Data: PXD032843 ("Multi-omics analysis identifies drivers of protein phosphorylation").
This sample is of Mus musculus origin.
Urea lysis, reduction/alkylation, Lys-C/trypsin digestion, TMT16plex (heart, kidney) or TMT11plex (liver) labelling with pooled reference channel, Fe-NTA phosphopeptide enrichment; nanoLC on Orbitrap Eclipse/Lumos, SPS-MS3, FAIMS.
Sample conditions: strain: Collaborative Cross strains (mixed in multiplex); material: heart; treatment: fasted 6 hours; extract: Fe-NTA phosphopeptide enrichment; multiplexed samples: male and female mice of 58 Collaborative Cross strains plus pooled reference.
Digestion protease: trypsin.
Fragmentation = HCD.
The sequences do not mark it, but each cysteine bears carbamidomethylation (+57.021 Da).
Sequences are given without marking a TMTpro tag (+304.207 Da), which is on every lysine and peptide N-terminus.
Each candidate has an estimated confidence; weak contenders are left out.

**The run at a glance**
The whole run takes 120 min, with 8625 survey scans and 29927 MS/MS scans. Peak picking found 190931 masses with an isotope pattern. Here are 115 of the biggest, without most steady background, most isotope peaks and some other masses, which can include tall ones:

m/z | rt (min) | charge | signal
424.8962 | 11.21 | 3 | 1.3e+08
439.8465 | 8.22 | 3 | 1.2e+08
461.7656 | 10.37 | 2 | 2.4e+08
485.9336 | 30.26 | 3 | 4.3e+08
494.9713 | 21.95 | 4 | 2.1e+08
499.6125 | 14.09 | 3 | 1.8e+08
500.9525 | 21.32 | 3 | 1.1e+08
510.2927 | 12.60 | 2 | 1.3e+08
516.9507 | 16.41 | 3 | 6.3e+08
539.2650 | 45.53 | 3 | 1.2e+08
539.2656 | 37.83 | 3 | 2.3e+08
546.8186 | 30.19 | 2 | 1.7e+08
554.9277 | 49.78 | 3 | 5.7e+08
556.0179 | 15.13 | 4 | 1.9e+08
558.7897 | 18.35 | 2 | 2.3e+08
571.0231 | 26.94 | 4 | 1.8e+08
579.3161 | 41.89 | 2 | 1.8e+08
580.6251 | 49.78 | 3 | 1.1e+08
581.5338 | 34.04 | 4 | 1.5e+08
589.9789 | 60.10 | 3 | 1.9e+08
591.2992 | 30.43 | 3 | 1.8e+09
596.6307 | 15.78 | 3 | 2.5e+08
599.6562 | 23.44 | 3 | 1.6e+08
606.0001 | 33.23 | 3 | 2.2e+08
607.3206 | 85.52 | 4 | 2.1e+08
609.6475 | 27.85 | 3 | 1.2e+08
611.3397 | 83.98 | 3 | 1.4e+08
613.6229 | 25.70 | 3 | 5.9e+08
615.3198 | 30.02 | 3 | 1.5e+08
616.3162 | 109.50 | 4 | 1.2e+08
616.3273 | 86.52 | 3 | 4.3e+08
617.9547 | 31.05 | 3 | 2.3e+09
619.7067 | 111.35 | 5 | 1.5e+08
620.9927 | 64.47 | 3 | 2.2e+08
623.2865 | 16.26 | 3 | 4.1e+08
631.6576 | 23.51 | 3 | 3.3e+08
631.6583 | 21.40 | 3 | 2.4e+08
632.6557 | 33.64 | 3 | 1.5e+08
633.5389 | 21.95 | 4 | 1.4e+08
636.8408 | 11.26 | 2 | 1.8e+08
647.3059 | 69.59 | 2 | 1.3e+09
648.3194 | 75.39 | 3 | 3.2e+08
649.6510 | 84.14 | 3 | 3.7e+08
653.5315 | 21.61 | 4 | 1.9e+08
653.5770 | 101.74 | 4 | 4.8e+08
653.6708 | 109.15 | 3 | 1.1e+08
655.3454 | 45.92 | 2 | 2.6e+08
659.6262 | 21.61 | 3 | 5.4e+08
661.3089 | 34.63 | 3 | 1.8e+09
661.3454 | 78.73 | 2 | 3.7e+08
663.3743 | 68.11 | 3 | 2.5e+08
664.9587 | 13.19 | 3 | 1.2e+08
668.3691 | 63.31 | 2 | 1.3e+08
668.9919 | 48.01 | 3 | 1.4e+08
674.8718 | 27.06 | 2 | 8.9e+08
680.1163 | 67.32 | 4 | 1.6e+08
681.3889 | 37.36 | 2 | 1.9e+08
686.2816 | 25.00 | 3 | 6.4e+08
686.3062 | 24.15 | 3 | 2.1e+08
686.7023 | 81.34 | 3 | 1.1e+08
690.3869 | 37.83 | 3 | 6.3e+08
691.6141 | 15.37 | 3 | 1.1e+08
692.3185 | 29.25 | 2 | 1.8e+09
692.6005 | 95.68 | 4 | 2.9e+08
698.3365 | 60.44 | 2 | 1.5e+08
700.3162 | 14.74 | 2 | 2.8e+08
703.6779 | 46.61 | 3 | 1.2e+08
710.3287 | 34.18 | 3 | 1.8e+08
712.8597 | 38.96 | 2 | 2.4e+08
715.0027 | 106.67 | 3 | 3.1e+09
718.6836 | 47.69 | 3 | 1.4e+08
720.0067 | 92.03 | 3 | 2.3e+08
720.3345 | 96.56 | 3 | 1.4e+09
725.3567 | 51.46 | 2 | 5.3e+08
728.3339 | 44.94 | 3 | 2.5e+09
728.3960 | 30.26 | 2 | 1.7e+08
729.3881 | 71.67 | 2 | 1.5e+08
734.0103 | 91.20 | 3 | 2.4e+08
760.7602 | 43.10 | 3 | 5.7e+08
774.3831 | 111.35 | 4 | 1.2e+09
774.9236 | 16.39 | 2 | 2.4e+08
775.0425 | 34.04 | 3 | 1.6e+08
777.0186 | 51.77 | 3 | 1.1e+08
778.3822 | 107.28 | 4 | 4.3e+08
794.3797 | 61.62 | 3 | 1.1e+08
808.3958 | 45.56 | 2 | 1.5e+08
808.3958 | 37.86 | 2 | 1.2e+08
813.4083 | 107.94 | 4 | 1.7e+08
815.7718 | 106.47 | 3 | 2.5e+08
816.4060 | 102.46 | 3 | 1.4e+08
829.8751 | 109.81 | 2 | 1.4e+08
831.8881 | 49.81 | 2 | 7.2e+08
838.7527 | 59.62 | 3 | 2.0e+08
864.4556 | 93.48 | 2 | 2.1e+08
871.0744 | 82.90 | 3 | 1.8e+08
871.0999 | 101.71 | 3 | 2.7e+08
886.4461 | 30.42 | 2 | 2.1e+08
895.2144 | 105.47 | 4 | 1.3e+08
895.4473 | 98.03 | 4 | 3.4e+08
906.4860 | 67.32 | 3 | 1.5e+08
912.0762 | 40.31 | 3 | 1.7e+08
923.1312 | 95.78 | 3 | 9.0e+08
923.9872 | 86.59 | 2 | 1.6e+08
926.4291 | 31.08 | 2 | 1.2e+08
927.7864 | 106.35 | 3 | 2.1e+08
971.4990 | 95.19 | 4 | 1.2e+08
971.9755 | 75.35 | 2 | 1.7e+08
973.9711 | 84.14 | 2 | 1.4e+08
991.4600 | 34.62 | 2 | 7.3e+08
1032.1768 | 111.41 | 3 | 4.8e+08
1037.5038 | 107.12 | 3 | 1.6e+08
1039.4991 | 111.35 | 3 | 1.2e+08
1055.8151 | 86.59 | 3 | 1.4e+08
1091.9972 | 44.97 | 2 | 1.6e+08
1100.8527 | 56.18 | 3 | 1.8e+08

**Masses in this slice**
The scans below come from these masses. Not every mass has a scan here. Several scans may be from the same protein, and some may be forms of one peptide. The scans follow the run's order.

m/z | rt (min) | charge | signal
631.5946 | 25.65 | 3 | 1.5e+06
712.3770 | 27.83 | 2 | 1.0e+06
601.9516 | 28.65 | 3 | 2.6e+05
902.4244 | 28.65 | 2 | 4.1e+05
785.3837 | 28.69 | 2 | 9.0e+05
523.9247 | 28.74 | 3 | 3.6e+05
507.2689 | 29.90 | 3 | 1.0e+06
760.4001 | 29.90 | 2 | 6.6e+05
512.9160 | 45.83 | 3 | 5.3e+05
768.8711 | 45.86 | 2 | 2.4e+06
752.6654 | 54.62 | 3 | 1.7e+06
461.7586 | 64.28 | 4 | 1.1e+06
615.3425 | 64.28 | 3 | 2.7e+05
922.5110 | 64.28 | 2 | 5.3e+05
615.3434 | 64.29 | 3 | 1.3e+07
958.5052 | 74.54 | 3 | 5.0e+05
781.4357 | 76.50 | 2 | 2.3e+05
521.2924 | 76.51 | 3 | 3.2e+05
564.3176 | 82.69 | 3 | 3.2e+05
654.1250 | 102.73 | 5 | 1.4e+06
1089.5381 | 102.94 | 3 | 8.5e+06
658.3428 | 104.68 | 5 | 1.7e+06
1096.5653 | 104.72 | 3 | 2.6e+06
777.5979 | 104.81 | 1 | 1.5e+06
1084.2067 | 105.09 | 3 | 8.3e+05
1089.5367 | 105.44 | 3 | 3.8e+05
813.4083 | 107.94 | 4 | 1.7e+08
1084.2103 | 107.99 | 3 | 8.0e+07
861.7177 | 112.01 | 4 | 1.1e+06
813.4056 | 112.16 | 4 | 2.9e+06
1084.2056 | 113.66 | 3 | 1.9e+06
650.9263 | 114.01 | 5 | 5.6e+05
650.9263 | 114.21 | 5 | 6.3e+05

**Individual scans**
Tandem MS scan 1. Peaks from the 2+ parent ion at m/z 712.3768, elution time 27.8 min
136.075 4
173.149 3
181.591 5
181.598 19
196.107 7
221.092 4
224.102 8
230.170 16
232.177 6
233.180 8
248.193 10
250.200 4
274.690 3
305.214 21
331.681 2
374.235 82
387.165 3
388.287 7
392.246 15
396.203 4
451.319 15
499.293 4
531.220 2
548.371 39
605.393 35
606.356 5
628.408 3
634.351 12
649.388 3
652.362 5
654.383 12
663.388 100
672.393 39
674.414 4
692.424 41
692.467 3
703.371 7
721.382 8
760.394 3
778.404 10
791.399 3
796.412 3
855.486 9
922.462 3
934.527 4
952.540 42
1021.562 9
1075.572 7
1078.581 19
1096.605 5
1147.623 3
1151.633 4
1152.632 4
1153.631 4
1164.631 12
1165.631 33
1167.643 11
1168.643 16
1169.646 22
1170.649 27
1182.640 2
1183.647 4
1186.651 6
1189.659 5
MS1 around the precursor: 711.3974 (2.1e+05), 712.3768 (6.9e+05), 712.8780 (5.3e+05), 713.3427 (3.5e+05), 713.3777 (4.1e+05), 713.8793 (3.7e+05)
Fragment annotation:
- imm Y, 136.075
- intact tag, 305.214
- y_1, 451.319
- y_2, 548.371
- y_3, 605.393
- b_3-H3PO4, 634.351
- prec-H3PO4^2, 663.388
- y_4-H2O, 674.414
- y_4, 692.424
- prec-H2O^2, 703.371
- b_4-H3PO4, 721.382
- b_5-H3PO4, 778.404
- y_5, 855.486
- y_6-H2O, 934.527
- y_6, 952.540
Best candidate: S[Phospho]PYSGPK (99%)

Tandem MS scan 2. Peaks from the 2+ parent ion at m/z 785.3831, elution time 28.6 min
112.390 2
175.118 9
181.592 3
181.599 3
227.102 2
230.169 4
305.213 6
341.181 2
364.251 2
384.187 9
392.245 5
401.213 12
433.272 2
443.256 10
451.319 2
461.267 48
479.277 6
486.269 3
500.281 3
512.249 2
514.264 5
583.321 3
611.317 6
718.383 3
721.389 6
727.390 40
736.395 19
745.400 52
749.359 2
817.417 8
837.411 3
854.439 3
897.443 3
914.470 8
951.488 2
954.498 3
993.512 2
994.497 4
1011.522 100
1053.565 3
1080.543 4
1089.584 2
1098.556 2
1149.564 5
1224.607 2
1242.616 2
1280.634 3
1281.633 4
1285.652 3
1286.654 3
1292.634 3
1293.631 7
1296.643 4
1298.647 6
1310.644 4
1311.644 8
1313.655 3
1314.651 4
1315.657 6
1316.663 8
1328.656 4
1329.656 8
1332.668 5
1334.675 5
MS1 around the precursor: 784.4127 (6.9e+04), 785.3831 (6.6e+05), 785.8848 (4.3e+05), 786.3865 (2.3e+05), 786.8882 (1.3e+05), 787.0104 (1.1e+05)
Fragment annotation:
- y_1, 175.118
- PE internal, 227.102
- intact tag, 305.213
- a_1, 364.251
- y_3-NH3, 384.187
- b_1, 392.245
- y_3, 401.213
- b_2-H3PO4, 461.267
- y_4, 500.281
- PPPGY internal, 512.249
- PPGYV internal, 514.264
- PPPGYV internal, 611.317
- prec-H3PO4^2, 736.395
- y_7, 817.417
- y_8-NH3, 897.443
- y_8, 914.470
- y_9-H2O, 993.512
- y_9-NH3, 994.497
- y_9, 1011.522
- y_10-H3PO4, 1080.543
Best candidate: SS[Phospho]PPPGYVPER (95%)

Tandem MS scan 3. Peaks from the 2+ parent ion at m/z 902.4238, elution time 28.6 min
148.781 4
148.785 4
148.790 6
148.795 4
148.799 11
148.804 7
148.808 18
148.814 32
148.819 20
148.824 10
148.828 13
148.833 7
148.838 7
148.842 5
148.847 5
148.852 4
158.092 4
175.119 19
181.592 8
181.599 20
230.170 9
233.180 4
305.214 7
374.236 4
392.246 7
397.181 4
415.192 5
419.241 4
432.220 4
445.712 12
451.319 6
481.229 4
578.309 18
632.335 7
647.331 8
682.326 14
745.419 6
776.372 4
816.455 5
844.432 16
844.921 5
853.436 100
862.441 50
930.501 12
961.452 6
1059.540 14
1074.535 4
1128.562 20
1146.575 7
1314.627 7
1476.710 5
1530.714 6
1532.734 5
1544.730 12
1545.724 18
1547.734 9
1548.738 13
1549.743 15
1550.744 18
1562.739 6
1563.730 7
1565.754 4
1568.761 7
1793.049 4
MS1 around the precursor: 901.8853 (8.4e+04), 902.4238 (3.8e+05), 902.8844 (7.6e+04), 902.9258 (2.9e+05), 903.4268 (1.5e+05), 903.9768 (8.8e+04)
Fragment annotation:
- y_1-NH3, 158.092
- y_1, 175.119
- intact tag, 305.214
- b_1, 392.246
- y_3-NH3, 415.192
- y_3, 432.220
- b_3, 578.309
- y_5, 632.335
- b_4-H3PO4, 647.331
- y_6, 745.419
- b_5-H3PO4, 776.372
- y_7, 816.455
- prec-H3PO4^2, 853.436
- y_8, 930.501
- b_7-H3PO4, 961.452
- y_9, 1059.540
- b_8-H3PO4, 1074.535
- y_10-H3PO4, 1128.562
- y_12-H3PO4, 1314.627
Best candidate: SADS[Phospho]ENALTVQER (99%)

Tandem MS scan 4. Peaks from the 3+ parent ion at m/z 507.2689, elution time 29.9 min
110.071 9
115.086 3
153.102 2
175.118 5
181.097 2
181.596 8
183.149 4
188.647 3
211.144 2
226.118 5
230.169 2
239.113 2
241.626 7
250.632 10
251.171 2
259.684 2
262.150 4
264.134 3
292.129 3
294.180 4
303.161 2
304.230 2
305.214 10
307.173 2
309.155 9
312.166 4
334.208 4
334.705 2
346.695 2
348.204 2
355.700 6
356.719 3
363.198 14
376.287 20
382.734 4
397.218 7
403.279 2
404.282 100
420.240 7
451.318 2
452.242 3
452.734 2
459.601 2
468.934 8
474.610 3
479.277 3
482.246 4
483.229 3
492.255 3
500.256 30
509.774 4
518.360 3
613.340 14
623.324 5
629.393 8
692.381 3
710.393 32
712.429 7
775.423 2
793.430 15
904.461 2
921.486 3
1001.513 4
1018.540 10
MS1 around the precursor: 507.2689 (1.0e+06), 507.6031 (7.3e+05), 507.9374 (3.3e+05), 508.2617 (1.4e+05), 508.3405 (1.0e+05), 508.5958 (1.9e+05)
Fragment annotation:
- imm H, 110.071
- y_1, 175.118
- PL-CO internal, 183.149
- PL internal, 211.144
- PQ internal, 226.118
- HT internal, 239.113
- y_4-H2O^2, 241.626
- y_4^2, 250.632
- y_2, 262.150
- intact tag, 305.214
- y_5^2, 307.173
- y_6-H2O^2, 346.695
- PLH internal, 348.204
- y_6^2, 355.700
- y_3, 363.198
- a_1, 376.287
- y_7-H3PO4^2, 397.218
- b_1, 404.282
- prec-H3PO4^3, 474.610
- y_4-H2O, 482.246
- y_4-NH3, 483.229
- y_4, 500.256
- y_9-H3PO4^2, 509.774
- y_5, 613.340
- b_3, 629.393
- y_6-H2O, 692.381
- y_6, 710.393
- b_4-H3PO4, 712.429
- y_7-H3PO4, 793.430
- y_8-H3PO4, 921.486
- y_9-H3PO4, 1018.540
Best candidate: VPQT[Phospho]PLHTSR (99%)

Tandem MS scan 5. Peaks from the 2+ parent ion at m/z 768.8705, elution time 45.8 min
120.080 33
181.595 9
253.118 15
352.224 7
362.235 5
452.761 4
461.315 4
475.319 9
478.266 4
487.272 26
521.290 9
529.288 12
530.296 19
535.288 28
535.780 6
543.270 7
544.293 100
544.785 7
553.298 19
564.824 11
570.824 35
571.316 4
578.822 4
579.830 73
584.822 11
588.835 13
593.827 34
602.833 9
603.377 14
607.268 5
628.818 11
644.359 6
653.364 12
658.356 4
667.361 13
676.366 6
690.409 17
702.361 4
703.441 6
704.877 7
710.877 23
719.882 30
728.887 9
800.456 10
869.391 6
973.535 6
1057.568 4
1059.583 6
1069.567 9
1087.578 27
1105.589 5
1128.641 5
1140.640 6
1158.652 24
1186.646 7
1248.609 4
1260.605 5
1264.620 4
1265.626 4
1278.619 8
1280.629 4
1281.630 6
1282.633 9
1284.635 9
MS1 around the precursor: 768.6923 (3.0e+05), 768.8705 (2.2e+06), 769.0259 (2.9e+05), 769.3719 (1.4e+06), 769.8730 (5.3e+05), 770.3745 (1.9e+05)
Fragment annotation:
- imm F, 120.080
- y_2, 253.118
- b_6^2, 452.761
- b_1, 461.315
- b_7-H3PO4^2, 487.272
- b_8-H3PO4^2, 544.293
- b_9-H3PO4^2, 593.827
- b_10-H3PO4^2, 667.361
- b_3, 703.441
- prec-H3PO4^2, 719.882
- b_5-NH3, 800.456
- b_7-H3PO4, 973.535
- b_8-H3PO4, 1087.578
- b_9-H3PO4, 1186.646
- b_9, 1284.635
Best candidate: RIEGGSS[Phospho]NVFS (85%) / RIEGGS[Phospho]SNVFS (15%)
These differ only in where the modification sits.

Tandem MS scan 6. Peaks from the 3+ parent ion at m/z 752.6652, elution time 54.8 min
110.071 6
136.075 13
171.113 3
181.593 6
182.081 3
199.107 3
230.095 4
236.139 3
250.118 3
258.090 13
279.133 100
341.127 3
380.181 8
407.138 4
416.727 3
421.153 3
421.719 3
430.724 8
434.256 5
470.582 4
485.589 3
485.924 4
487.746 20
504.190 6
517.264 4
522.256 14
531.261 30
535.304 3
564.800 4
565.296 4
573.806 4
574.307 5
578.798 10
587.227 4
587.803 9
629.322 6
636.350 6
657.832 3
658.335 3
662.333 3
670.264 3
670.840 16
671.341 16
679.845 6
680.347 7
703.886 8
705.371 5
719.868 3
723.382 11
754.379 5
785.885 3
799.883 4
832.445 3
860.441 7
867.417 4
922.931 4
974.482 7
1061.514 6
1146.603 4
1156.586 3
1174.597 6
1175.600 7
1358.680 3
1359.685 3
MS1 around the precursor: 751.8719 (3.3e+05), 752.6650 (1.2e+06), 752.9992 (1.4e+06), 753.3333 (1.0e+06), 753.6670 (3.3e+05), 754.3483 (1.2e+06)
Fragment annotation:
- imm H, 110.071
- imm Y, 136.075
- TP-CO internal, 171.113
- y_1, 182.081
- TP internal, 199.107
- PC-CO internal, 230.095
- PC internal, 258.090
- y_2, 279.133
- y_3, 380.181
- PCY internal, 421.153
- b_5-H2O^2, 421.719
- b_5^2, 430.724
- b_1, 434.256
- b_6^2, 487.746
- b_7-H2O^2, 522.256
- b_7^2, 531.261
- b_2, 535.304
- b_8-H2O^2, 578.798
- b_8^2, 587.803
- b_9-H3PO4^2, 629.322
- b_3, 636.350
- b_10-H3PO4^2, 679.845
- b_10-H3PO4^2 isotope, 680.347
- b_4-H2O, 705.371
- b_4, 723.382
- a_5, 832.445
- b_5, 860.441
- b_6, 974.482
- b_7, 1061.514
- a_8, 1146.603
- b_8-H2O, 1156.586
- b_8, 1174.597
- b_8 isotope, 1175.600
- b_10-H3PO4, 1358.680
- b_10-H3PO4 isotope, 1359.685
Best candidate: ETTSHNSLT[Phospho]TPCYTPY (70%) / ETTSHNSLTT[Phospho]PCYTPY (25%)
These differ only in where the modification sits.

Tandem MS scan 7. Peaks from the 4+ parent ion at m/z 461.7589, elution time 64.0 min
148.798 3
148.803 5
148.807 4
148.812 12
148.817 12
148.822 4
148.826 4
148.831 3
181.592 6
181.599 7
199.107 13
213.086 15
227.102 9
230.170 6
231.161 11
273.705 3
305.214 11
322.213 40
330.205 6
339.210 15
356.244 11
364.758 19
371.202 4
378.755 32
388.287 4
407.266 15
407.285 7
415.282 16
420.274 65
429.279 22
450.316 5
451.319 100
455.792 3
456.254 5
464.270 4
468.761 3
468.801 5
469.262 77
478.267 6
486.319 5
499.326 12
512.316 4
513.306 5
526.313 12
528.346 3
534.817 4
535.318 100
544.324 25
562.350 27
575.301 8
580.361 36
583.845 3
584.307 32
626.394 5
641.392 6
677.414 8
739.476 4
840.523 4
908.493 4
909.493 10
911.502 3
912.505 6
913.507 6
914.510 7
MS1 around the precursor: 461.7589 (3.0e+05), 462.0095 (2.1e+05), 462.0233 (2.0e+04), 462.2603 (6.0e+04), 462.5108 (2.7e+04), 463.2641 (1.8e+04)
Fragment annotation:
- TP internal, 199.107
- PD internal, 213.086
- PE internal, 227.102
- b_1^2, 231.161
- intact tag, 305.214
- b_3-H3PO4^2, 322.213
- y_3-H2O^2, 330.205
- y_3^2, 339.210
- b_3^2, 371.202
- b_4-H3PO4^2, 378.755
- b_5-H3PO4^2, 429.279
- y_1, 451.319
- b_5-H2O^2, 469.262
- b_5^2, 478.267
- b_7-H3PO4^2, 535.318
- y_2-H2O, 562.350
- b_7-H2O^2, 575.301
- y_2, 580.361
- b_8-H3PO4^2, 583.845
- b_7^2, 584.307
- y_3, 677.414
Best candidate: RLS[Phospho]LTPDPEK (99%)

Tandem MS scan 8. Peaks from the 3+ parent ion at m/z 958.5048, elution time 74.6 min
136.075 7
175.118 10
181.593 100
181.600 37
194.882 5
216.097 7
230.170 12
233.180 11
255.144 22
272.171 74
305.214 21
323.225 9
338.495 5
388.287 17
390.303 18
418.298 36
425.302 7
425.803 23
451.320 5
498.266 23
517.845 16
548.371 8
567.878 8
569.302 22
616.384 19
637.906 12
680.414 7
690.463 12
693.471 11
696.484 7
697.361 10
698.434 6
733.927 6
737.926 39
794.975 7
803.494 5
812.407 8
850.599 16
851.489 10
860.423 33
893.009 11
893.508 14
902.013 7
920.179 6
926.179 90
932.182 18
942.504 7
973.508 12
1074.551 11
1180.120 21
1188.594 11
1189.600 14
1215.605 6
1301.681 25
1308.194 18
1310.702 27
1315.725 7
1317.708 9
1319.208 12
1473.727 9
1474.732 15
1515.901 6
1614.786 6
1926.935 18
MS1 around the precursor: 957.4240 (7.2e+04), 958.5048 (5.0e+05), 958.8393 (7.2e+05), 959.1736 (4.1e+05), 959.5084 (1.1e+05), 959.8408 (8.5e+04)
Fragment annotation:
- imm Y, 136.075
- y_1, 175.118
- SQ internal, 216.097
- y_2-NH3, 255.144
- y_2, 272.171
- intact tag, 305.214
- a_1, 390.303
- b_1, 418.298
- b_2^2, 425.803
- y_4, 498.266
- b_4^2, 517.845
- y_5, 569.302
- b_6-H3PO4^2, 616.384
- b_8-H3PO4^2, 680.414
- y_6, 697.361
- b_9-H3PO4^2, 737.926
- b_2, 850.599
- b_11-H3PO4^2, 851.489
- y_7, 860.423
- b_12-H3PO4^2, 902.013
- y_8, 973.508
- y_9, 1074.551
- b_16-NH3^2, 1180.120
- y_10, 1188.594
- y_10 isotope, 1189.600
- y_11, 1301.681
- y_13, 1473.727
- y_13 isotope, 1474.732
Best candidate: IKPSQS[Phospho]AGDINTIYQAPEPR (95%)

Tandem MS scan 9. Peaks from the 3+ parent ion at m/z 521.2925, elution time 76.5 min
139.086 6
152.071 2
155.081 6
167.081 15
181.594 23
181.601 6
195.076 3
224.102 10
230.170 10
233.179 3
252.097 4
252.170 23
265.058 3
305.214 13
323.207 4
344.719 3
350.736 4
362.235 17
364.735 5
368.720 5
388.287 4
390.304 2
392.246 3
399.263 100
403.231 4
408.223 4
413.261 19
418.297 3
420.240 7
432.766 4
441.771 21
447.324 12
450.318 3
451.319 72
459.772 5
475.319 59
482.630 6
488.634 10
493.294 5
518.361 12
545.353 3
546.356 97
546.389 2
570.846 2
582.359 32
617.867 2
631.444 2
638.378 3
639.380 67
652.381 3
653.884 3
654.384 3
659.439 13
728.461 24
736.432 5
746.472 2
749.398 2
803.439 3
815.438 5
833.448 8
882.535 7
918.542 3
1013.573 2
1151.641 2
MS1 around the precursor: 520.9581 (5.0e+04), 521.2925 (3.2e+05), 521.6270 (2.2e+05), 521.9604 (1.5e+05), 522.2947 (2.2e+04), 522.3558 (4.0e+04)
Fragment annotation:
- PG internal, 155.081
- S[Phospho]P internal, 265.058
- intact tag, 305.214
- b_1, 362.235
- y_4^2, 368.720
- y_5-H3PO4^2, 403.231
- a_2, 447.324
- y_1, 451.319
- y_6-H3PO4^2, 459.772
- b_2, 475.319
- prec-H3PO4^3, 488.634
- a_3, 518.361
- b_3, 546.356
- y_2, 582.359
- a_4, 631.444
- y_3, 639.380
- b_4, 659.439
- b_5-H3PO4, 728.461
- y_4, 736.432
- b_7-H3PO4, 882.535
- y_6-H3PO4, 918.542
- b_8-H3PO4, 1013.573
Best candidate: GLAIS[Phospho]PGMK (99%)

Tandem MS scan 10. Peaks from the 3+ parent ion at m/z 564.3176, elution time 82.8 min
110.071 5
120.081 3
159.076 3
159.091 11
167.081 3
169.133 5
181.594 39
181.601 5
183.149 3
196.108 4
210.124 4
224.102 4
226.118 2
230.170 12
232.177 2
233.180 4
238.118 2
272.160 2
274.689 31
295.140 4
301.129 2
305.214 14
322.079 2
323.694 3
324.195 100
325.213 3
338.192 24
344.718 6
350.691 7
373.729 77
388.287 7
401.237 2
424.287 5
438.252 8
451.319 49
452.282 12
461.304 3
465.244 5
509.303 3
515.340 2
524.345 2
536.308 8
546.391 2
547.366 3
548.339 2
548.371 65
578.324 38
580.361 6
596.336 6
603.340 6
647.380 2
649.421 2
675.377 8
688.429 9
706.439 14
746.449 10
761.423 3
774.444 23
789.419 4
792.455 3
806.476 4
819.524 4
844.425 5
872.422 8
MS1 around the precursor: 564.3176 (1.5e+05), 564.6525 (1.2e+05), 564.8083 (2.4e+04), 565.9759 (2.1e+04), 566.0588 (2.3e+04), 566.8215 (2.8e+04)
Fragment annotation:
- imm F, 120.081
- LGT internal, 272.160
- y_2^2, 274.689
- intact tag, 305.214
- GS[Phospho]P internal, 322.079
- y_3^2, 325.213
- y_4-H2O^2, 344.718
- a_1, 424.287
- y_1, 451.319
- b_1, 452.282
- b_2, 509.303
- y_2, 548.371
- b_3-H3PO4, 578.324
- y_3, 649.421
- b_4-H3PO4, 675.377
- y_4-H2O, 688.429
- y_4, 706.439
- b_5-H3PO4, 774.444
- y_5, 819.524
- a_5, 844.425
- b_5, 872.422
Best candidate: FGS[Phospho]PVLGTPK (99%)

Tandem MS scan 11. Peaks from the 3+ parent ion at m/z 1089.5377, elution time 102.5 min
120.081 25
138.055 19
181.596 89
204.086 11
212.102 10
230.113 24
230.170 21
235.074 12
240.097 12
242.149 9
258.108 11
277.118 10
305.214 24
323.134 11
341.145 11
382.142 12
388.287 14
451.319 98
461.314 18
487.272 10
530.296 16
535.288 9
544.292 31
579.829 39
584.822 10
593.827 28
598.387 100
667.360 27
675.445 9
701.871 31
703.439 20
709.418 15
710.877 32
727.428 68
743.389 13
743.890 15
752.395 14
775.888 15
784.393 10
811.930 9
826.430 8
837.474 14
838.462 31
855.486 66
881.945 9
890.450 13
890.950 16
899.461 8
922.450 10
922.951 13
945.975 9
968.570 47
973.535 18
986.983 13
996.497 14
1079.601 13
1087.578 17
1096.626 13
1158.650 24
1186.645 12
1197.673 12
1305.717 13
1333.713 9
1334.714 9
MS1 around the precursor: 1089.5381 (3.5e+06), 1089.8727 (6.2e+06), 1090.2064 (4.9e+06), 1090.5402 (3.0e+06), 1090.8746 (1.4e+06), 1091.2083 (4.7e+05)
Fragment annotation:
- imm F, 120.081
- QT-H2O internal, 212.102
- QT internal, 230.113
- SM[Oxidation] internal, 235.074
- EQ-H2O internal, 240.097
- QI internal, 242.149
- EQ internal, 258.108
- FE internal, 277.118
- intact tag, 305.214
- FSM[Oxidation] internal, 382.142
- y_1, 451.319
- b_1, 461.314
- b_7-H3PO4^2, 487.272
- b_8-H3PO4^2, 544.292
- b_9-H3PO4^2, 593.827
- y_2, 598.387
- b_10-H3PO4^2, 667.360
- a_3, 675.445
- b_3, 703.439
- y_3-H2O, 709.418
- b_11-H3PO4^2, 710.877
- y_3, 727.428
- b_12-H3PO4^2, 784.393
- y_4-H2O, 837.474
- y_4-NH3, 838.462
- y_4, 855.486
- b_14-H3PO4^2, 922.450
- b_14-H3PO4^2 isotope, 922.951
- y_5, 968.570
- b_7-H3PO4, 973.535
- y_6-NH3, 1079.601
- b_8-H3PO4, 1087.578
- y_6, 1096.626
- b_9-H3PO4, 1186.645
- y_7, 1197.673
- b_10-H3PO4, 1333.713
- b_10-H3PO4 isotope, 1334.714
Best candidate: RIEGGSS[Phospho]NVFSM[Oxidation]FEQTQIQEFK (70%) / RIEGGS[Phospho]SNVFSM[Oxidation]FEQTQIQEFK (30%)
These differ only in where the modification sits.

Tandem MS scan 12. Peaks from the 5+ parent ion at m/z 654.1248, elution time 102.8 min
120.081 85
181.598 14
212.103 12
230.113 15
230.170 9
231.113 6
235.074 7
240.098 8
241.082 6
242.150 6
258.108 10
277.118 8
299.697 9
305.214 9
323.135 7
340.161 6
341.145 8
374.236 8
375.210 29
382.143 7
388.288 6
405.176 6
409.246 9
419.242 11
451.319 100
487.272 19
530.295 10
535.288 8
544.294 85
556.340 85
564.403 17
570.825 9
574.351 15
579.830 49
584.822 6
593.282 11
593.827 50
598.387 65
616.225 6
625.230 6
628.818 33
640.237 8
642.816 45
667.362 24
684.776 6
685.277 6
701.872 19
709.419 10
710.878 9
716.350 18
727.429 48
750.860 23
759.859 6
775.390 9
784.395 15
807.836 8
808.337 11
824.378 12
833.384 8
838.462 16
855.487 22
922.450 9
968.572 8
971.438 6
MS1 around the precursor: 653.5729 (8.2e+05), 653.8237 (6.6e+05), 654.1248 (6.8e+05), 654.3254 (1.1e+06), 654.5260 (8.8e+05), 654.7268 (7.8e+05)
Fragment annotation:
- imm F, 120.081
- QT-H2O internal, 212.103
- QT internal, 230.113
- SM[Oxidation] internal, 235.074
- EQ-H2O internal, 240.098
- QI internal, 242.150
- EQ internal, 258.108
- FE internal, 277.118
- y_2^2, 299.697
- intact tag, 305.214
- FSM[Oxidation] internal, 382.143
- FEQ internal, 405.176
- b_5^2, 409.246
- y_4-H2O^2, 419.242
- y_1, 451.319
- b_7-H3PO4^2, 487.272
- b_8-H3PO4^2, 544.294
- b_8^2, 593.282
- b_9-H3PO4^2, 593.827
- y_2, 598.387
- b_9^2, 642.816
- b_10-H3PO4^2, 667.362
- y_3-H2O, 709.419
- b_11-H3PO4^2, 710.878
- b_10^2, 716.350
- y_3, 727.429
- b_11-H2O^2, 750.860
- b_11^2, 759.859
- b_12-H3PO4^2, 784.395
- b_12-H2O^2, 824.378
- b_12^2, 833.384
- y_4-NH3, 838.462
- y_4, 855.487
- b_14-H3PO4^2, 922.450
- y_5, 968.572
- b_14^2, 971.438
Best candidate: RIEGGSS[Phospho]NVFSM[Oxidation]FEQTQIQEFK (55%) / RIEGGS[Phospho]SNVFSM[Oxidation]FEQTQIQEFK (40%)
These differ only in where the modification sits.

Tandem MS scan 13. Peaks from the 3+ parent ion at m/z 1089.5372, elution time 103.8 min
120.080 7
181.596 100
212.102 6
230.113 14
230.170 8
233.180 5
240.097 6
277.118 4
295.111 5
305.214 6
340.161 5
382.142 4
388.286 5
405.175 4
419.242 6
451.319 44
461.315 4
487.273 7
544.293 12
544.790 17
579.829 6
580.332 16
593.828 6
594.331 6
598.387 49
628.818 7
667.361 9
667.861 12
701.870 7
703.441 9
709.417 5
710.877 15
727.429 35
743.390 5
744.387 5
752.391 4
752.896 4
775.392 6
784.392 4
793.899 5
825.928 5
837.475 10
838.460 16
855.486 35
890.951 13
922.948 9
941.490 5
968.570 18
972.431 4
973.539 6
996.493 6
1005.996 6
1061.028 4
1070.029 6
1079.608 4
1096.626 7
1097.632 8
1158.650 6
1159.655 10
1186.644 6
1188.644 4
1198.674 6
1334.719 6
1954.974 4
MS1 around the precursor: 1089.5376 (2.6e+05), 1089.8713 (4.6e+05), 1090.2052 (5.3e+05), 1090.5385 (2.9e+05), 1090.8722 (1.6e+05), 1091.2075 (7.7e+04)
Fragment annotation:
- imm F, 120.080
- QT-H2O internal, 212.102
- QT internal, 230.113
- FE internal, 277.118
- M[Oxidation]F internal, 295.111
- intact tag, 305.214
- FSM[Oxidation] internal, 382.142
- FEQ internal, 405.175
- y_4-H2O^2, 419.242
- y_1, 451.319
- b_1, 461.315
- b_7-H3PO4^2, 487.273
- b_8-H3PO4^2, 544.293
- b_9-H3PO4^2, 593.828
- b_9-H3PO4^2 isotope, 594.331
- y_2, 598.387
- b_10-H3PO4^2, 667.361
- b_10-H3PO4^2 isotope, 667.861
- b_3, 703.441
- y_3-H2O, 709.417
- b_11-H3PO4^2, 710.877
- y_3, 727.429
- b_12-H3PO4^2, 784.392
- y_4-H2O, 837.475
- y_4-NH3, 838.460
- y_4, 855.486
- y_5, 968.570
- b_7-H3PO4, 973.539
- y_6-NH3, 1079.608
- y_6, 1096.626
- y_6 isotope, 1097.632
- b_9-H3PO4, 1186.644
Best candidate: RIEGGSS[Phospho]NVFSM[Oxidation]FEQTQIQEFK (70%) / RIEGGS[Phospho]SNVFSM[Oxidation]FEQTQIQEFK (25%)
These differ only in where the modification sits.

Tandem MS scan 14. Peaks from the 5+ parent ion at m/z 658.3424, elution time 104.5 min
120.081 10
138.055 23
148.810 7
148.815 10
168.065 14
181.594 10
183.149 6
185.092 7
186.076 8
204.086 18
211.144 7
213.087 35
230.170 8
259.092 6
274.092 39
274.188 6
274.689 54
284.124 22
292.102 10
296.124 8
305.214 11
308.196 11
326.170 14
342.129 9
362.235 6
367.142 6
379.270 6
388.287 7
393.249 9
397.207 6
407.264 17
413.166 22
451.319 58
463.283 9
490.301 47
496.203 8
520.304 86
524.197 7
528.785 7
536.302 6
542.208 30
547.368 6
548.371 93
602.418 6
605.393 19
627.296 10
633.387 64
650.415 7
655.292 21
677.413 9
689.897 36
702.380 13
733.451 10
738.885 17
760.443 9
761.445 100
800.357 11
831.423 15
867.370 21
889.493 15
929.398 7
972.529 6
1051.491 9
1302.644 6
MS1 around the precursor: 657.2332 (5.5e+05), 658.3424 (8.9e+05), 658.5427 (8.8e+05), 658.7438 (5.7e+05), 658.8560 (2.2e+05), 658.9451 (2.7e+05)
Fragment annotation:
- LP-CO internal, 183.149
- PD-CO internal, 185.092
- LP internal, 211.144
- PD internal, 213.087
- EE internal, 259.092
- y_2^2, 274.689
- PGE internal, 284.124
- intact tag, 305.214
- PPL internal, 308.196
- LPD internal, 326.170
- PDE internal, 342.129
- b_1, 362.235
- PDIA internal, 397.207
- PPLV internal, 407.264
- PGEE internal, 413.166
- y_1, 451.319
- b_2, 463.283
- b_3, 520.304
- y_7-H3PO4^2, 536.302
- PGEEE internal, 542.208
- y_2, 548.371
- a_4, 605.393
- b_4, 633.387
- PGEEEL internal, 655.292
- y_3, 677.413
- y_10-H3PO4^2, 689.897
- a_5, 733.451
- y_10^2, 738.885
- b_5, 761.445
- y_5, 889.493
- y_6-H3PO4, 972.529
- b_10, 1302.644
Best candidate: GTGLQPGEEELPDIAPPLVT[Phospho]PDEPK (99%)

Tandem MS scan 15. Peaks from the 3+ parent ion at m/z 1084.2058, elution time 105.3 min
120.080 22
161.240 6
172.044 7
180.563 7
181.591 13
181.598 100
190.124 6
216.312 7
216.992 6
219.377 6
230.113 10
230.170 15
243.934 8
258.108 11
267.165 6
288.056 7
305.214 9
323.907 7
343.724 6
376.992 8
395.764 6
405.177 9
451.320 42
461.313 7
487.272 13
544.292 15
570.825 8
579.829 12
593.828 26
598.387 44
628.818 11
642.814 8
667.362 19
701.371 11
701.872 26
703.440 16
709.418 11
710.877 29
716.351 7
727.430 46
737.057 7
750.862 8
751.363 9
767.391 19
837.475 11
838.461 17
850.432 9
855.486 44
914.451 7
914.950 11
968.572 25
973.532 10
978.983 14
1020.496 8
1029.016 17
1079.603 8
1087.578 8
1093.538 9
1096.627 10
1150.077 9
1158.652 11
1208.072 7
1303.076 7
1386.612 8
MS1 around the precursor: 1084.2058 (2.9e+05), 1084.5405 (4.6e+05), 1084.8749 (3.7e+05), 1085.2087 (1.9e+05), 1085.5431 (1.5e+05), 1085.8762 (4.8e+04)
Fragment annotation:
- imm F, 120.080
- QT internal, 230.113
- EQ internal, 258.108
- intact tag, 305.214
- FEQ internal, 405.177
- y_1, 451.320
- b_1, 461.313
- b_7-H3PO4^2, 487.272
- b_8-H3PO4^2, 544.292
- b_9-H3PO4^2, 593.828
- y_2, 598.387
- b_9^2, 642.814
- b_10-H3PO4^2, 667.362
- b_3, 703.440
- y_3-H2O, 709.418
- b_11-H3PO4^2, 710.877
- b_10^2, 716.351
- y_3, 727.430
- b_11-H2O^2, 750.862
- b_11-H2O^2 isotope, 751.363
- y_4-H2O, 837.475
- y_4-NH3, 838.461
- y_4, 855.486
- b_14-H3PO4^2, 914.451
- b_14-H3PO4^2 isotope, 914.950
- y_5, 968.572
- b_7-H3PO4, 973.532
- y_6-NH3, 1079.603
- b_8-H3PO4, 1087.578
- y_6, 1096.627
Best candidate: RIEGGSS[Phospho]NVFSMFEQTQIQEFK (75%) / RIEGGS[Phospho]SNVFSMFEQTQIQEFK (25%)
These differ only in where the modification sits.

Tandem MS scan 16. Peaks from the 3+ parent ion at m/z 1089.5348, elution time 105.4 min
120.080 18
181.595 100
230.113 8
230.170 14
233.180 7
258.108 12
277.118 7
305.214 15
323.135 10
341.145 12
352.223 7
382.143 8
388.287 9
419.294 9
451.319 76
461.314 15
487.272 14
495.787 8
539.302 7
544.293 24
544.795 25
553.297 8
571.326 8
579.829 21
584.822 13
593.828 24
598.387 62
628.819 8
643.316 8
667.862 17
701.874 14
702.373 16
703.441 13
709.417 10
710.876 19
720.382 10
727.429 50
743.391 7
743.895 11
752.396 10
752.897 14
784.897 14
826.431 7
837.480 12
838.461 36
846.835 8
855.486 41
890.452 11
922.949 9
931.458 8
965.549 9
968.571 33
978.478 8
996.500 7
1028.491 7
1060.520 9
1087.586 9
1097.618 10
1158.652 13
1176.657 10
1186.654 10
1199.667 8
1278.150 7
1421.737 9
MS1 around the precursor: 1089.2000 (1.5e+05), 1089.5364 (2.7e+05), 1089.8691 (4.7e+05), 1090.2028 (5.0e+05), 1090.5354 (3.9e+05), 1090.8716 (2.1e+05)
Fragment annotation:
- imm F, 120.080
- QT internal, 230.113
- EQ internal, 258.108
- FE internal, 277.118
- intact tag, 305.214
- b_3^2, 352.223
- FSM[Oxidation] internal, 382.143
- y_1, 451.319
- b_1, 461.314
- b_7-H3PO4^2, 487.272
- b_8-H3PO4^2, 544.293
- b_8-H3PO4^2 isotope, 544.795
- b_9-H3PO4^2, 593.828
- y_2, 598.387
- b_3, 703.441
- y_3-H2O, 709.417
- b_11-H3PO4^2, 710.876
- y_3, 727.429
- y_4-H2O, 837.480
- y_4-NH3, 838.461
- y_4, 855.486
- y_5, 968.571
- b_8-H3PO4, 1087.586
- b_9-H3PO4, 1186.654
Best candidate: RIEGGSS[Phospho]NVFSM[Oxidation]FEQTQIQEFK (70%) / RIEGGS[Phospho]SNVFSM[Oxidation]FEQTQIQEFK (25%)
These differ only in where the modification sits.

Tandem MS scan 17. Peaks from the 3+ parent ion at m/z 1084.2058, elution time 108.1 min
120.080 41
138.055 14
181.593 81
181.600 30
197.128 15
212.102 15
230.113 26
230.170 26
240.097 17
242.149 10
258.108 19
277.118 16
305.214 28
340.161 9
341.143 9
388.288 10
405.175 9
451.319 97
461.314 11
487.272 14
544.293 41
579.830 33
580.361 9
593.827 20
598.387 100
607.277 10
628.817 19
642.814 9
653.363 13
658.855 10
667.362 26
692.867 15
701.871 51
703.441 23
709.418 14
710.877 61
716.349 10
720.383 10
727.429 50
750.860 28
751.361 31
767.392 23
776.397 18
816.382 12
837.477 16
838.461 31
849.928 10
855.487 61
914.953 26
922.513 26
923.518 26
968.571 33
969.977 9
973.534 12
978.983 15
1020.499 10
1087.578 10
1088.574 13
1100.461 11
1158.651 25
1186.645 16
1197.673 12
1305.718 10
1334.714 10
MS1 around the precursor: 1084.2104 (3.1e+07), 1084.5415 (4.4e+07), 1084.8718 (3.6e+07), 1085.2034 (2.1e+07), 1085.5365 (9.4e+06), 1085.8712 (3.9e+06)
Fragment annotation:
- imm F, 120.080
- QT-H2O internal, 212.102
- QT internal, 230.113
- EQ-H2O internal, 240.097
- QI internal, 242.149
- EQ internal, 258.108
- FE internal, 277.118
- intact tag, 305.214
- FEQ internal, 405.175
- y_1, 451.319
- b_1, 461.314
- b_7-H3PO4^2, 487.272
- b_8-H3PO4^2, 544.293
- b_9-H3PO4^2, 593.827
- y_2, 598.387
- b_9^2, 642.814
- b_10-H3PO4^2, 667.362
- b_3, 703.441
- y_3-H2O, 709.418
- b_11-H3PO4^2, 710.877
- b_10^2, 716.349
- y_3, 727.429
- b_11-H2O^2, 750.860
- b_11-H2O^2 isotope, 751.361
- b_12-H3PO4^2, 776.397
- b_12-H2O^2, 816.382
- y_4-H2O, 837.477
- y_4-NH3, 838.461
- b_13-H3PO4^2, 849.928
- y_4, 855.487
- y_5, 968.571
- b_7-H3PO4, 973.534
- b_8-H3PO4, 1087.578
- b_8-H3PO4 isotope, 1088.574
- b_9-H3PO4, 1186.645
- y_7, 1197.673
Best candidate: RIEGGSS[Phospho]NVFSMFEQTQIQEFK (70%) / RIEGGS[Phospho]SNVFSMFEQTQIQEFK (25%)
These differ only in where the modification sits.

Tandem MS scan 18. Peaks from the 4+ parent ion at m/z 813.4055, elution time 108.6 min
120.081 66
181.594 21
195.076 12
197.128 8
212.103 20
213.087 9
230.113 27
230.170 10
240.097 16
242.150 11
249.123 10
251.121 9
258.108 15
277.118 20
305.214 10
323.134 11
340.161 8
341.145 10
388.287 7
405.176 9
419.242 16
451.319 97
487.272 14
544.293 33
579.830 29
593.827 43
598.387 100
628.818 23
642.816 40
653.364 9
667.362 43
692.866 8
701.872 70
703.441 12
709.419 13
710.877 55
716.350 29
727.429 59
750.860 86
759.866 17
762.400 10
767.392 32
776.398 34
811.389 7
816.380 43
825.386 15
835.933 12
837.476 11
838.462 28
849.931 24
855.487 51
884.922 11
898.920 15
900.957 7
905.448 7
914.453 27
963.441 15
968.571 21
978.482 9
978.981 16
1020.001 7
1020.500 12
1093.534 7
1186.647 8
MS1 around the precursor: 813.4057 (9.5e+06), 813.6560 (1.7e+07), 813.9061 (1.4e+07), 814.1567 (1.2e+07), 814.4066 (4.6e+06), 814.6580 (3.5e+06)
Fragment annotation:
- imm F, 120.081
- QT-H2O internal, 212.103
- QT internal, 230.113
- EQ-H2O internal, 240.097
- QI internal, 242.150
- FE-CO internal, 249.123
- EQ internal, 258.108
- FE internal, 277.118
- intact tag, 305.214
- FEQ internal, 405.176
- y_4-H2O^2, 419.242
- y_1, 451.319
- b_7-H3PO4^2, 487.272
- b_8-H3PO4^2, 544.293
- b_9-H3PO4^2, 593.827
- y_2, 598.387
- b_9^2, 642.816
- b_10-H3PO4^2, 667.362
- b_3, 703.441
- y_3-H2O, 709.419
- b_11-H3PO4^2, 710.877
- b_10^2, 716.350
- y_3, 727.429
- b_11-H2O^2, 750.860
- b_11^2, 759.866
- b_12-H3PO4^2, 776.398
- b_12-H2O^2, 816.380
- b_12^2, 825.386
- y_4-H2O, 837.476
- y_4-NH3, 838.462
- b_13-H3PO4^2, 849.931
- y_4, 855.487
- b_13^2, 898.920
- b_14-H3PO4^2, 914.453
- b_14^2, 963.441
- y_5, 968.571
- b_15-H3PO4^2, 978.482
- b_15-H3PO4^2 isotope, 978.981
- b_9-H3PO4, 1186.647
Best candidate: RIEGGSS[Phospho]NVFSMFEQTQIQEFK (60%) / RIEGGS[Phospho]SNVFSMFEQTQIQEFK (40%)
These differ only in where the modification sits.

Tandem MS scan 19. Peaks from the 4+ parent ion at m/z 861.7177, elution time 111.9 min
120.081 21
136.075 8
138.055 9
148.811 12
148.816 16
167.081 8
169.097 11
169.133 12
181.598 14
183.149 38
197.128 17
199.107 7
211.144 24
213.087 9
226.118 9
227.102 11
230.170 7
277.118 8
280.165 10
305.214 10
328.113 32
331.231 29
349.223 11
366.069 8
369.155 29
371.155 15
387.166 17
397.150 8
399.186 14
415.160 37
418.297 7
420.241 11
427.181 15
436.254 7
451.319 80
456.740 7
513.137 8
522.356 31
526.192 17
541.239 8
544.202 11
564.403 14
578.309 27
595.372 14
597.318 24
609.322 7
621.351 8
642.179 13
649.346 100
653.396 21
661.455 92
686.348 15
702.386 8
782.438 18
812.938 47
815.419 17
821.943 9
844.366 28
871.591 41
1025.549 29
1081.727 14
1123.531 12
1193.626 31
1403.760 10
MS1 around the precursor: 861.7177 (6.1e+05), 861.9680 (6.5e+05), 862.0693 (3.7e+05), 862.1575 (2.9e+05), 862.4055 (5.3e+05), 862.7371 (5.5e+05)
Fragment annotation:
- intact tag, 305.214
- y_3^2, 331.231
- PASD internal, 371.155
- b_1, 420.241
- y_1, 451.319
- y_2, 564.403
- b_3, 578.309
- a_4, 621.351
- b_4, 649.346
- y_3, 661.455
- b_6-H3PO4, 815.419
- y_5, 871.591
- b_8-H3PO4, 1025.549
- y_7, 1081.727
- b_8, 1123.531
Best candidate: DSAAPS[Phospho]PIPASDSLSADPVVTPLPLPLK (90%)

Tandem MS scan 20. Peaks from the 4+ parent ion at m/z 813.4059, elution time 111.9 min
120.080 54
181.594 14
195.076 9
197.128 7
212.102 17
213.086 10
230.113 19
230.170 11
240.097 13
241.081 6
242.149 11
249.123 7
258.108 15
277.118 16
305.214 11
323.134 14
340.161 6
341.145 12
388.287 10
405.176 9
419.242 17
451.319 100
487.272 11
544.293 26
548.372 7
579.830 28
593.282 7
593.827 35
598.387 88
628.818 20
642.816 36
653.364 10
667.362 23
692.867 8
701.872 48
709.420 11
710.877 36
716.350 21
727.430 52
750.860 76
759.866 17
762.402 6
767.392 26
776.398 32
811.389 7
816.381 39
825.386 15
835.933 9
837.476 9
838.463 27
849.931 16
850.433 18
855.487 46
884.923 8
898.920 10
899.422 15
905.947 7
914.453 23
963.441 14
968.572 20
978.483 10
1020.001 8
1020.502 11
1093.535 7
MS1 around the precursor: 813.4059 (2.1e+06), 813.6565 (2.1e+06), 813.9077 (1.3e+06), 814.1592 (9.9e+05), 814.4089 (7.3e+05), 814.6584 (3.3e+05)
Fragment annotation:
- imm F, 120.080
- QT-H2O internal, 212.102
- QT internal, 230.113
- EQ-H2O internal, 240.097
- QI internal, 242.149
- FE-CO internal, 249.123
- EQ internal, 258.108
- FE internal, 277.118
- intact tag, 305.214
- FEQ internal, 405.176
- y_4-H2O^2, 419.242
- y_1, 451.319
- b_7-H3PO4^2, 487.272
- b_8-H3PO4^2, 544.293
- b_8^2, 593.282
- b_9-H3PO4^2, 593.827
- y_2, 598.387
- b_9^2, 642.816
- b_10-H3PO4^2, 667.362
- y_3-H2O, 709.420
- b_11-H3PO4^2, 710.877
- b_10^2, 716.350
- y_3, 727.430
- b_11-H2O^2, 750.860
- b_11^2, 759.866
- b_12-H3PO4^2, 776.398
- b_12-H2O^2, 816.381
- b_12^2, 825.386
- y_4-H2O, 837.476
- y_4-NH3, 838.463
- b_13-H3PO4^2, 849.931
- b_13-H3PO4^2 isotope, 850.433
- y_4, 855.487
- b_13^2, 898.920
- b_13^2 isotope, 899.422
- b_14-H3PO4^2, 914.453
- b_14^2, 963.441
- y_5, 968.572
- b_15-H3PO4^2, 978.483
Best candidate: RIEGGSS[Phospho]NVFSMFEQTQIQEFK (50%) / RIEGGS[Phospho]SNVFSMFEQTQIQEFK (45%)
These differ only in where the modification sits.

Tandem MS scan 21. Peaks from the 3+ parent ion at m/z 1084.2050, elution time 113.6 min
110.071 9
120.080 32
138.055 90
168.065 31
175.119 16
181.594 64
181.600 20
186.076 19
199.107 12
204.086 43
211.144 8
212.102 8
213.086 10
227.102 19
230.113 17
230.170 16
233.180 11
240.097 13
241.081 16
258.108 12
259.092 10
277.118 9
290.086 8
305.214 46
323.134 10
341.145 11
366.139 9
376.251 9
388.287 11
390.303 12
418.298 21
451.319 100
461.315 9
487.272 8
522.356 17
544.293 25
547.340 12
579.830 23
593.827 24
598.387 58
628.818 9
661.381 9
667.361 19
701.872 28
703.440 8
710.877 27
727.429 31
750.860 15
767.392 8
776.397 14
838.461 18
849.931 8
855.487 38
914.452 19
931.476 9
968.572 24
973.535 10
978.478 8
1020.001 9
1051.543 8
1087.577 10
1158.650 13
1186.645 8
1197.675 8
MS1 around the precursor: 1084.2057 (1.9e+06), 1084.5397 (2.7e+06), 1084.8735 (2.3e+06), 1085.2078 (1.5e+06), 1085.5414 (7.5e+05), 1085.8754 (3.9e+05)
Fragment annotation:
- imm F, 120.080
- QT-H2O internal, 212.102
- QT internal, 230.113
- EQ-H2O internal, 240.097
- EQ internal, 258.108
- FE internal, 277.118
- intact tag, 305.214
- y_1, 451.319
- b_1, 461.315
- b_7-H3PO4^2, 487.272
- b_8-H3PO4^2, 544.293
- b_9-H3PO4^2, 593.827
- y_2, 598.387
- b_10-H3PO4^2, 667.361
- b_3, 703.440
- b_11-H3PO4^2, 710.877
- y_3, 727.429
- b_11-H2O^2, 750.860
- b_12-H3PO4^2, 776.397
- y_4-NH3, 838.461
- b_13-H3PO4^2, 849.931
- y_4, 855.487
- b_14-H3PO4^2, 914.452
- y_5, 968.572
- b_7-H3PO4, 973.535
- b_15-H3PO4^2, 978.478
- prec-H3PO4^3, 1051.543
- b_8-H3PO4, 1087.577
- b_9-H3PO4, 1186.645
- y_7, 1197.675
Best candidate: RIEGGSS[Phospho]NVFSMFEQTQIQEFK (65%) / RIEGGS[Phospho]SNVFSMFEQTQIQEFK (30%)
These differ only in where the modification sits.

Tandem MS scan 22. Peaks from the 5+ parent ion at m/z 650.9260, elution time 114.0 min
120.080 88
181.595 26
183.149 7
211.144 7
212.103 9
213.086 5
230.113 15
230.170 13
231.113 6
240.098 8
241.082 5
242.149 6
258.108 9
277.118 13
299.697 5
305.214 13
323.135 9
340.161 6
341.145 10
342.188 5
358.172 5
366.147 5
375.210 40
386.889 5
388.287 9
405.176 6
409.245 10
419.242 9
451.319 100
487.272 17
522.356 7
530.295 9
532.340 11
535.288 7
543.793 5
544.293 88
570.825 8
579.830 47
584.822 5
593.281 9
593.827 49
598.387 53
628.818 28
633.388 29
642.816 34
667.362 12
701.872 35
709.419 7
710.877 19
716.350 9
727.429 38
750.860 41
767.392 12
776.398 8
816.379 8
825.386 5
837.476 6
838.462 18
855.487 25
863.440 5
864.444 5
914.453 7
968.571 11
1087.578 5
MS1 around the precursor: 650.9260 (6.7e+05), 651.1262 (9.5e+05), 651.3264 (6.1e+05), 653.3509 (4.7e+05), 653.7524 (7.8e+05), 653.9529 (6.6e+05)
Fragment annotation:
- imm F, 120.080
- QT-H2O internal, 212.103
- QT internal, 230.113
- EQ-H2O internal, 240.098
- QI internal, 242.149
- EQ internal, 258.108
- FE internal, 277.118
- y_2^2, 299.697
- intact tag, 305.214
- QTQ-H2O internal, 340.161
- QTQ internal, 358.172
- FSM internal, 366.147
- FEQ internal, 405.176
- b_5^2, 409.245
- y_4-H2O^2, 419.242
- y_1, 451.319
- b_7-H3PO4^2, 487.272
- b_8-H3PO4^2, 544.293
- b_8^2, 593.281
- b_9-H3PO4^2, 593.827
- y_2, 598.387
- b_9^2, 642.816
- b_10-H3PO4^2, 667.362
- y_3-H2O, 709.419
- b_11-H3PO4^2, 710.877
- b_10^2, 716.350
- y_3, 727.429
- b_11-H2O^2, 750.860
- b_12-H3PO4^2, 776.398
- b_12-H2O^2, 816.379
- b_12^2, 825.386
- y_4-H2O, 837.476
- y_4-NH3, 838.462
- y_4, 855.487
- b_14-H3PO4^2, 914.453
- y_5, 968.571
- b_8-H3PO4, 1087.578
Best candidate: RIEGGSS[Phospho]NVFSMFEQTQIQEFK (55%) / RIEGGS[Phospho]SNVFSMFEQTQIQEFK (45%)
These differ only in where the modification sits.

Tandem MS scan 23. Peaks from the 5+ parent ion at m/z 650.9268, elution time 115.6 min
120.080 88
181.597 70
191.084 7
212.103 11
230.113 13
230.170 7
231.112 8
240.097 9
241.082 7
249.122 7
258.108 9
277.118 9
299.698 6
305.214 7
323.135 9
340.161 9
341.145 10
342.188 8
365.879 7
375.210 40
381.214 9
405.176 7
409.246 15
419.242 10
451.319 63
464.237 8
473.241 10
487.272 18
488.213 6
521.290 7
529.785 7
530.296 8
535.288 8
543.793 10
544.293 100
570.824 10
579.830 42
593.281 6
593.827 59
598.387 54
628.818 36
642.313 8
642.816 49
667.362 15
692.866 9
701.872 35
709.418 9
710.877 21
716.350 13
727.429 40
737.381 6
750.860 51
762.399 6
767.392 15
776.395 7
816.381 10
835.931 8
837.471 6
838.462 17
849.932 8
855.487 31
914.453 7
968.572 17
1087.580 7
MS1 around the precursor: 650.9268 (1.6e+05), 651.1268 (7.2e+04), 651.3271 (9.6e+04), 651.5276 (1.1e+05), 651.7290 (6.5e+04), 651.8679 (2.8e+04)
Fragment annotation:
- imm F, 120.080
- QT-H2O internal, 212.103
- QT internal, 230.113
- EQ-H2O internal, 240.097
- FE-CO internal, 249.122
- EQ internal, 258.108
- FE internal, 277.118
- y_2^2, 299.698
- intact tag, 305.214
- FEQ internal, 405.176
- b_5^2, 409.246
- y_4-H2O^2, 419.242
- y_1, 451.319
- b_7-H3PO4^2, 487.272
- b_8-H3PO4^2, 544.293
- b_8^2, 593.281
- b_9-H3PO4^2, 593.827
- y_2, 598.387
- b_9^2, 642.816
- b_10-H3PO4^2, 667.362
- y_3-H2O, 709.418
- b_11-H3PO4^2, 710.877
- b_10^2, 716.350
- y_3, 727.429
- b_11-H2O^2, 750.860
- b_12-H3PO4^2, 776.395
- b_12-H2O^2, 816.381
- y_4-H2O, 837.471
- y_4-NH3, 838.462
- b_13-H3PO4^2, 849.932
- y_4, 855.487
- b_14-H3PO4^2, 914.453
- y_5, 968.572
- b_8-H3PO4, 1087.580
Best candidate: RIEGGSS[Phospho]NVFSMFEQTQIQEFK (50%) / RIEGGS[Phospho]SNVFSMFEQTQIQEFK (45%)
These differ only in where the modification sits.

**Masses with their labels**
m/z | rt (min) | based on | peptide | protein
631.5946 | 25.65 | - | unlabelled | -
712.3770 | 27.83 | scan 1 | S[Phospho]PYSGPK | Rbm39
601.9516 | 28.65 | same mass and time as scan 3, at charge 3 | SADS[Phospho]ENALTVQER | Map3k3
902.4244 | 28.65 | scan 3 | SADS[Phospho]ENALTVQER | Map3k3
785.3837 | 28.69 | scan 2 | SS[Phospho]PPPGYVPER | Map3k3
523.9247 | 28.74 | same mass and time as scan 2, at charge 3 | SS[Phospho]PPPGYVPER | Map3k3
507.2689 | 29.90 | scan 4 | VPQT[Phospho]PLHTSR | Mapkapk2
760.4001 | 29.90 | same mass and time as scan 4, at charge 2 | VPQT[Phospho]PLHTSR | Mapkapk2
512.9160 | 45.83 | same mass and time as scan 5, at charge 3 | RIEGGSS[Phospho]NVFS (site uncertain) | Myl2
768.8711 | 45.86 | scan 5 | RIEGGSS[Phospho]NVFS (site uncertain) | Myl2
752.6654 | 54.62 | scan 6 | ETTSHNSLT[Phospho]TPCYTPY (site uncertain) | Mapkapk2
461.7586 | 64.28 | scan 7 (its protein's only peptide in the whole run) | RLS[Phospho]LTPDPEK | Fkbp15 (rests on one peptide)
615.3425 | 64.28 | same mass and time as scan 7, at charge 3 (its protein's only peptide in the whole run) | RLS[Phospho]LTPDPEK | Fkbp15 (rests on one peptide)
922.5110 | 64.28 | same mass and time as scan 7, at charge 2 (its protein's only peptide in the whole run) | RLS[Phospho]LTPDPEK | Fkbp15 (rests on one peptide)
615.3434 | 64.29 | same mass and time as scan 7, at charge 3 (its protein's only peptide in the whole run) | RLS[Phospho]LTPDPEK | Fkbp15 (rests on one peptide)
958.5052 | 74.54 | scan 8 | IKPSQS[Phospho]AGDINTIYQAPEPR | Map3k3
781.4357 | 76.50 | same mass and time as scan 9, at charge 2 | GLAIS[Phospho]PGMK | Mapkapk2
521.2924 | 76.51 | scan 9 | GLAIS[Phospho]PGMK | Mapkapk2
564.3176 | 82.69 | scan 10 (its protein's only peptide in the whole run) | FGS[Phospho]PVLGTPK | Znf521 (rests on one peptide)
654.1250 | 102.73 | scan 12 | RIEGGSS[Phospho]NVFSM[Oxidation]FEQTQIQEFK (site uncertain) | Myl2
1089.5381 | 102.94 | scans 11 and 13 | RIEGGSS[Phospho]NVFSM[Oxidation]FEQTQIQEFK (site uncertain) | Myl2
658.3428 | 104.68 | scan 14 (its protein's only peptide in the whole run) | GTGLQPGEEELPDIAPPLVT[Phospho]PDEPK | Usp5 (rests on one peptide)
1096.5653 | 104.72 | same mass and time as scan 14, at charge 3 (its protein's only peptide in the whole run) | GTGLQPGEEELPDIAPPLVT[Phospho]PDEPK | Usp5 (rests on one peptide)
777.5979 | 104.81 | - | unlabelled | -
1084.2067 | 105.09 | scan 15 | RIEGGSS[Phospho]NVFSMFEQTQIQEFK (site uncertain) | Myl2
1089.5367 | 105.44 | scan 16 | RIEGGSS[Phospho]NVFSM[Oxidation]FEQTQIQEFK (site uncertain) | Myl2
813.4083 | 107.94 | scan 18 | RIEGGSS[Phospho]NVFSMFEQTQIQEFK (site uncertain) | Myl2
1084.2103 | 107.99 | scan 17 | RIEGGSS[Phospho]NVFSMFEQTQIQEFK (site uncertain) | Myl2
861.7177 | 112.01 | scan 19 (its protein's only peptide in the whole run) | DSAAPS[Phospho]PIPASDSLSADPVVTPLPLPLK | Fkbp15 (rests on one peptide)
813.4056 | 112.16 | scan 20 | RIEGGSS[Phospho]NVFSMFEQTQIQEFK (site uncertain) | Myl2
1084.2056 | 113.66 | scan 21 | RIEGGSS[Phospho]NVFSMFEQTQIQEFK (site uncertain) | Myl2
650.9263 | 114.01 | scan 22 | RIEGGSS[Phospho]NVFSMFEQTQIQEFK (site uncertain) | Myl2
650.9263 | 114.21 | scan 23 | RIEGGSS[Phospho]NVFSMFEQTQIQEFK (site uncertain) | Myl2

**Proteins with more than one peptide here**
- Scans 2, 3 and 8: 3 peptides of Mitogen-activated protein kinase kinase kinase 3 (Map3k3, Q61084). These scans cover residues 142-161, 175-185 and 337-349 of its 626 residues.
- Scans 4, 6 and 9: 3 peptides of non-specific serine/threonine protein kinase (Mapkapk2, A0A4P3APB9). These scans cover residues 246-261, 301-309 and 364-373 of its 433 residues.
- Scans 5, 11, 12, 13, 15, 16, 17, 18, 20, 21, 22 and 23: 2 peptides of Myosin regulatory light chain 2, ventricular/cardiac muscle isoform (Myl2, P51667). These scans cover residues 9-30 of its 166 residues.
- Scans 7 and 19: 2 peptides of FK506-binding protein 15 (Fkbp15, Q6P9Q6). These scans cover residues 305-332 and 1089-1098 of its 1216 residues.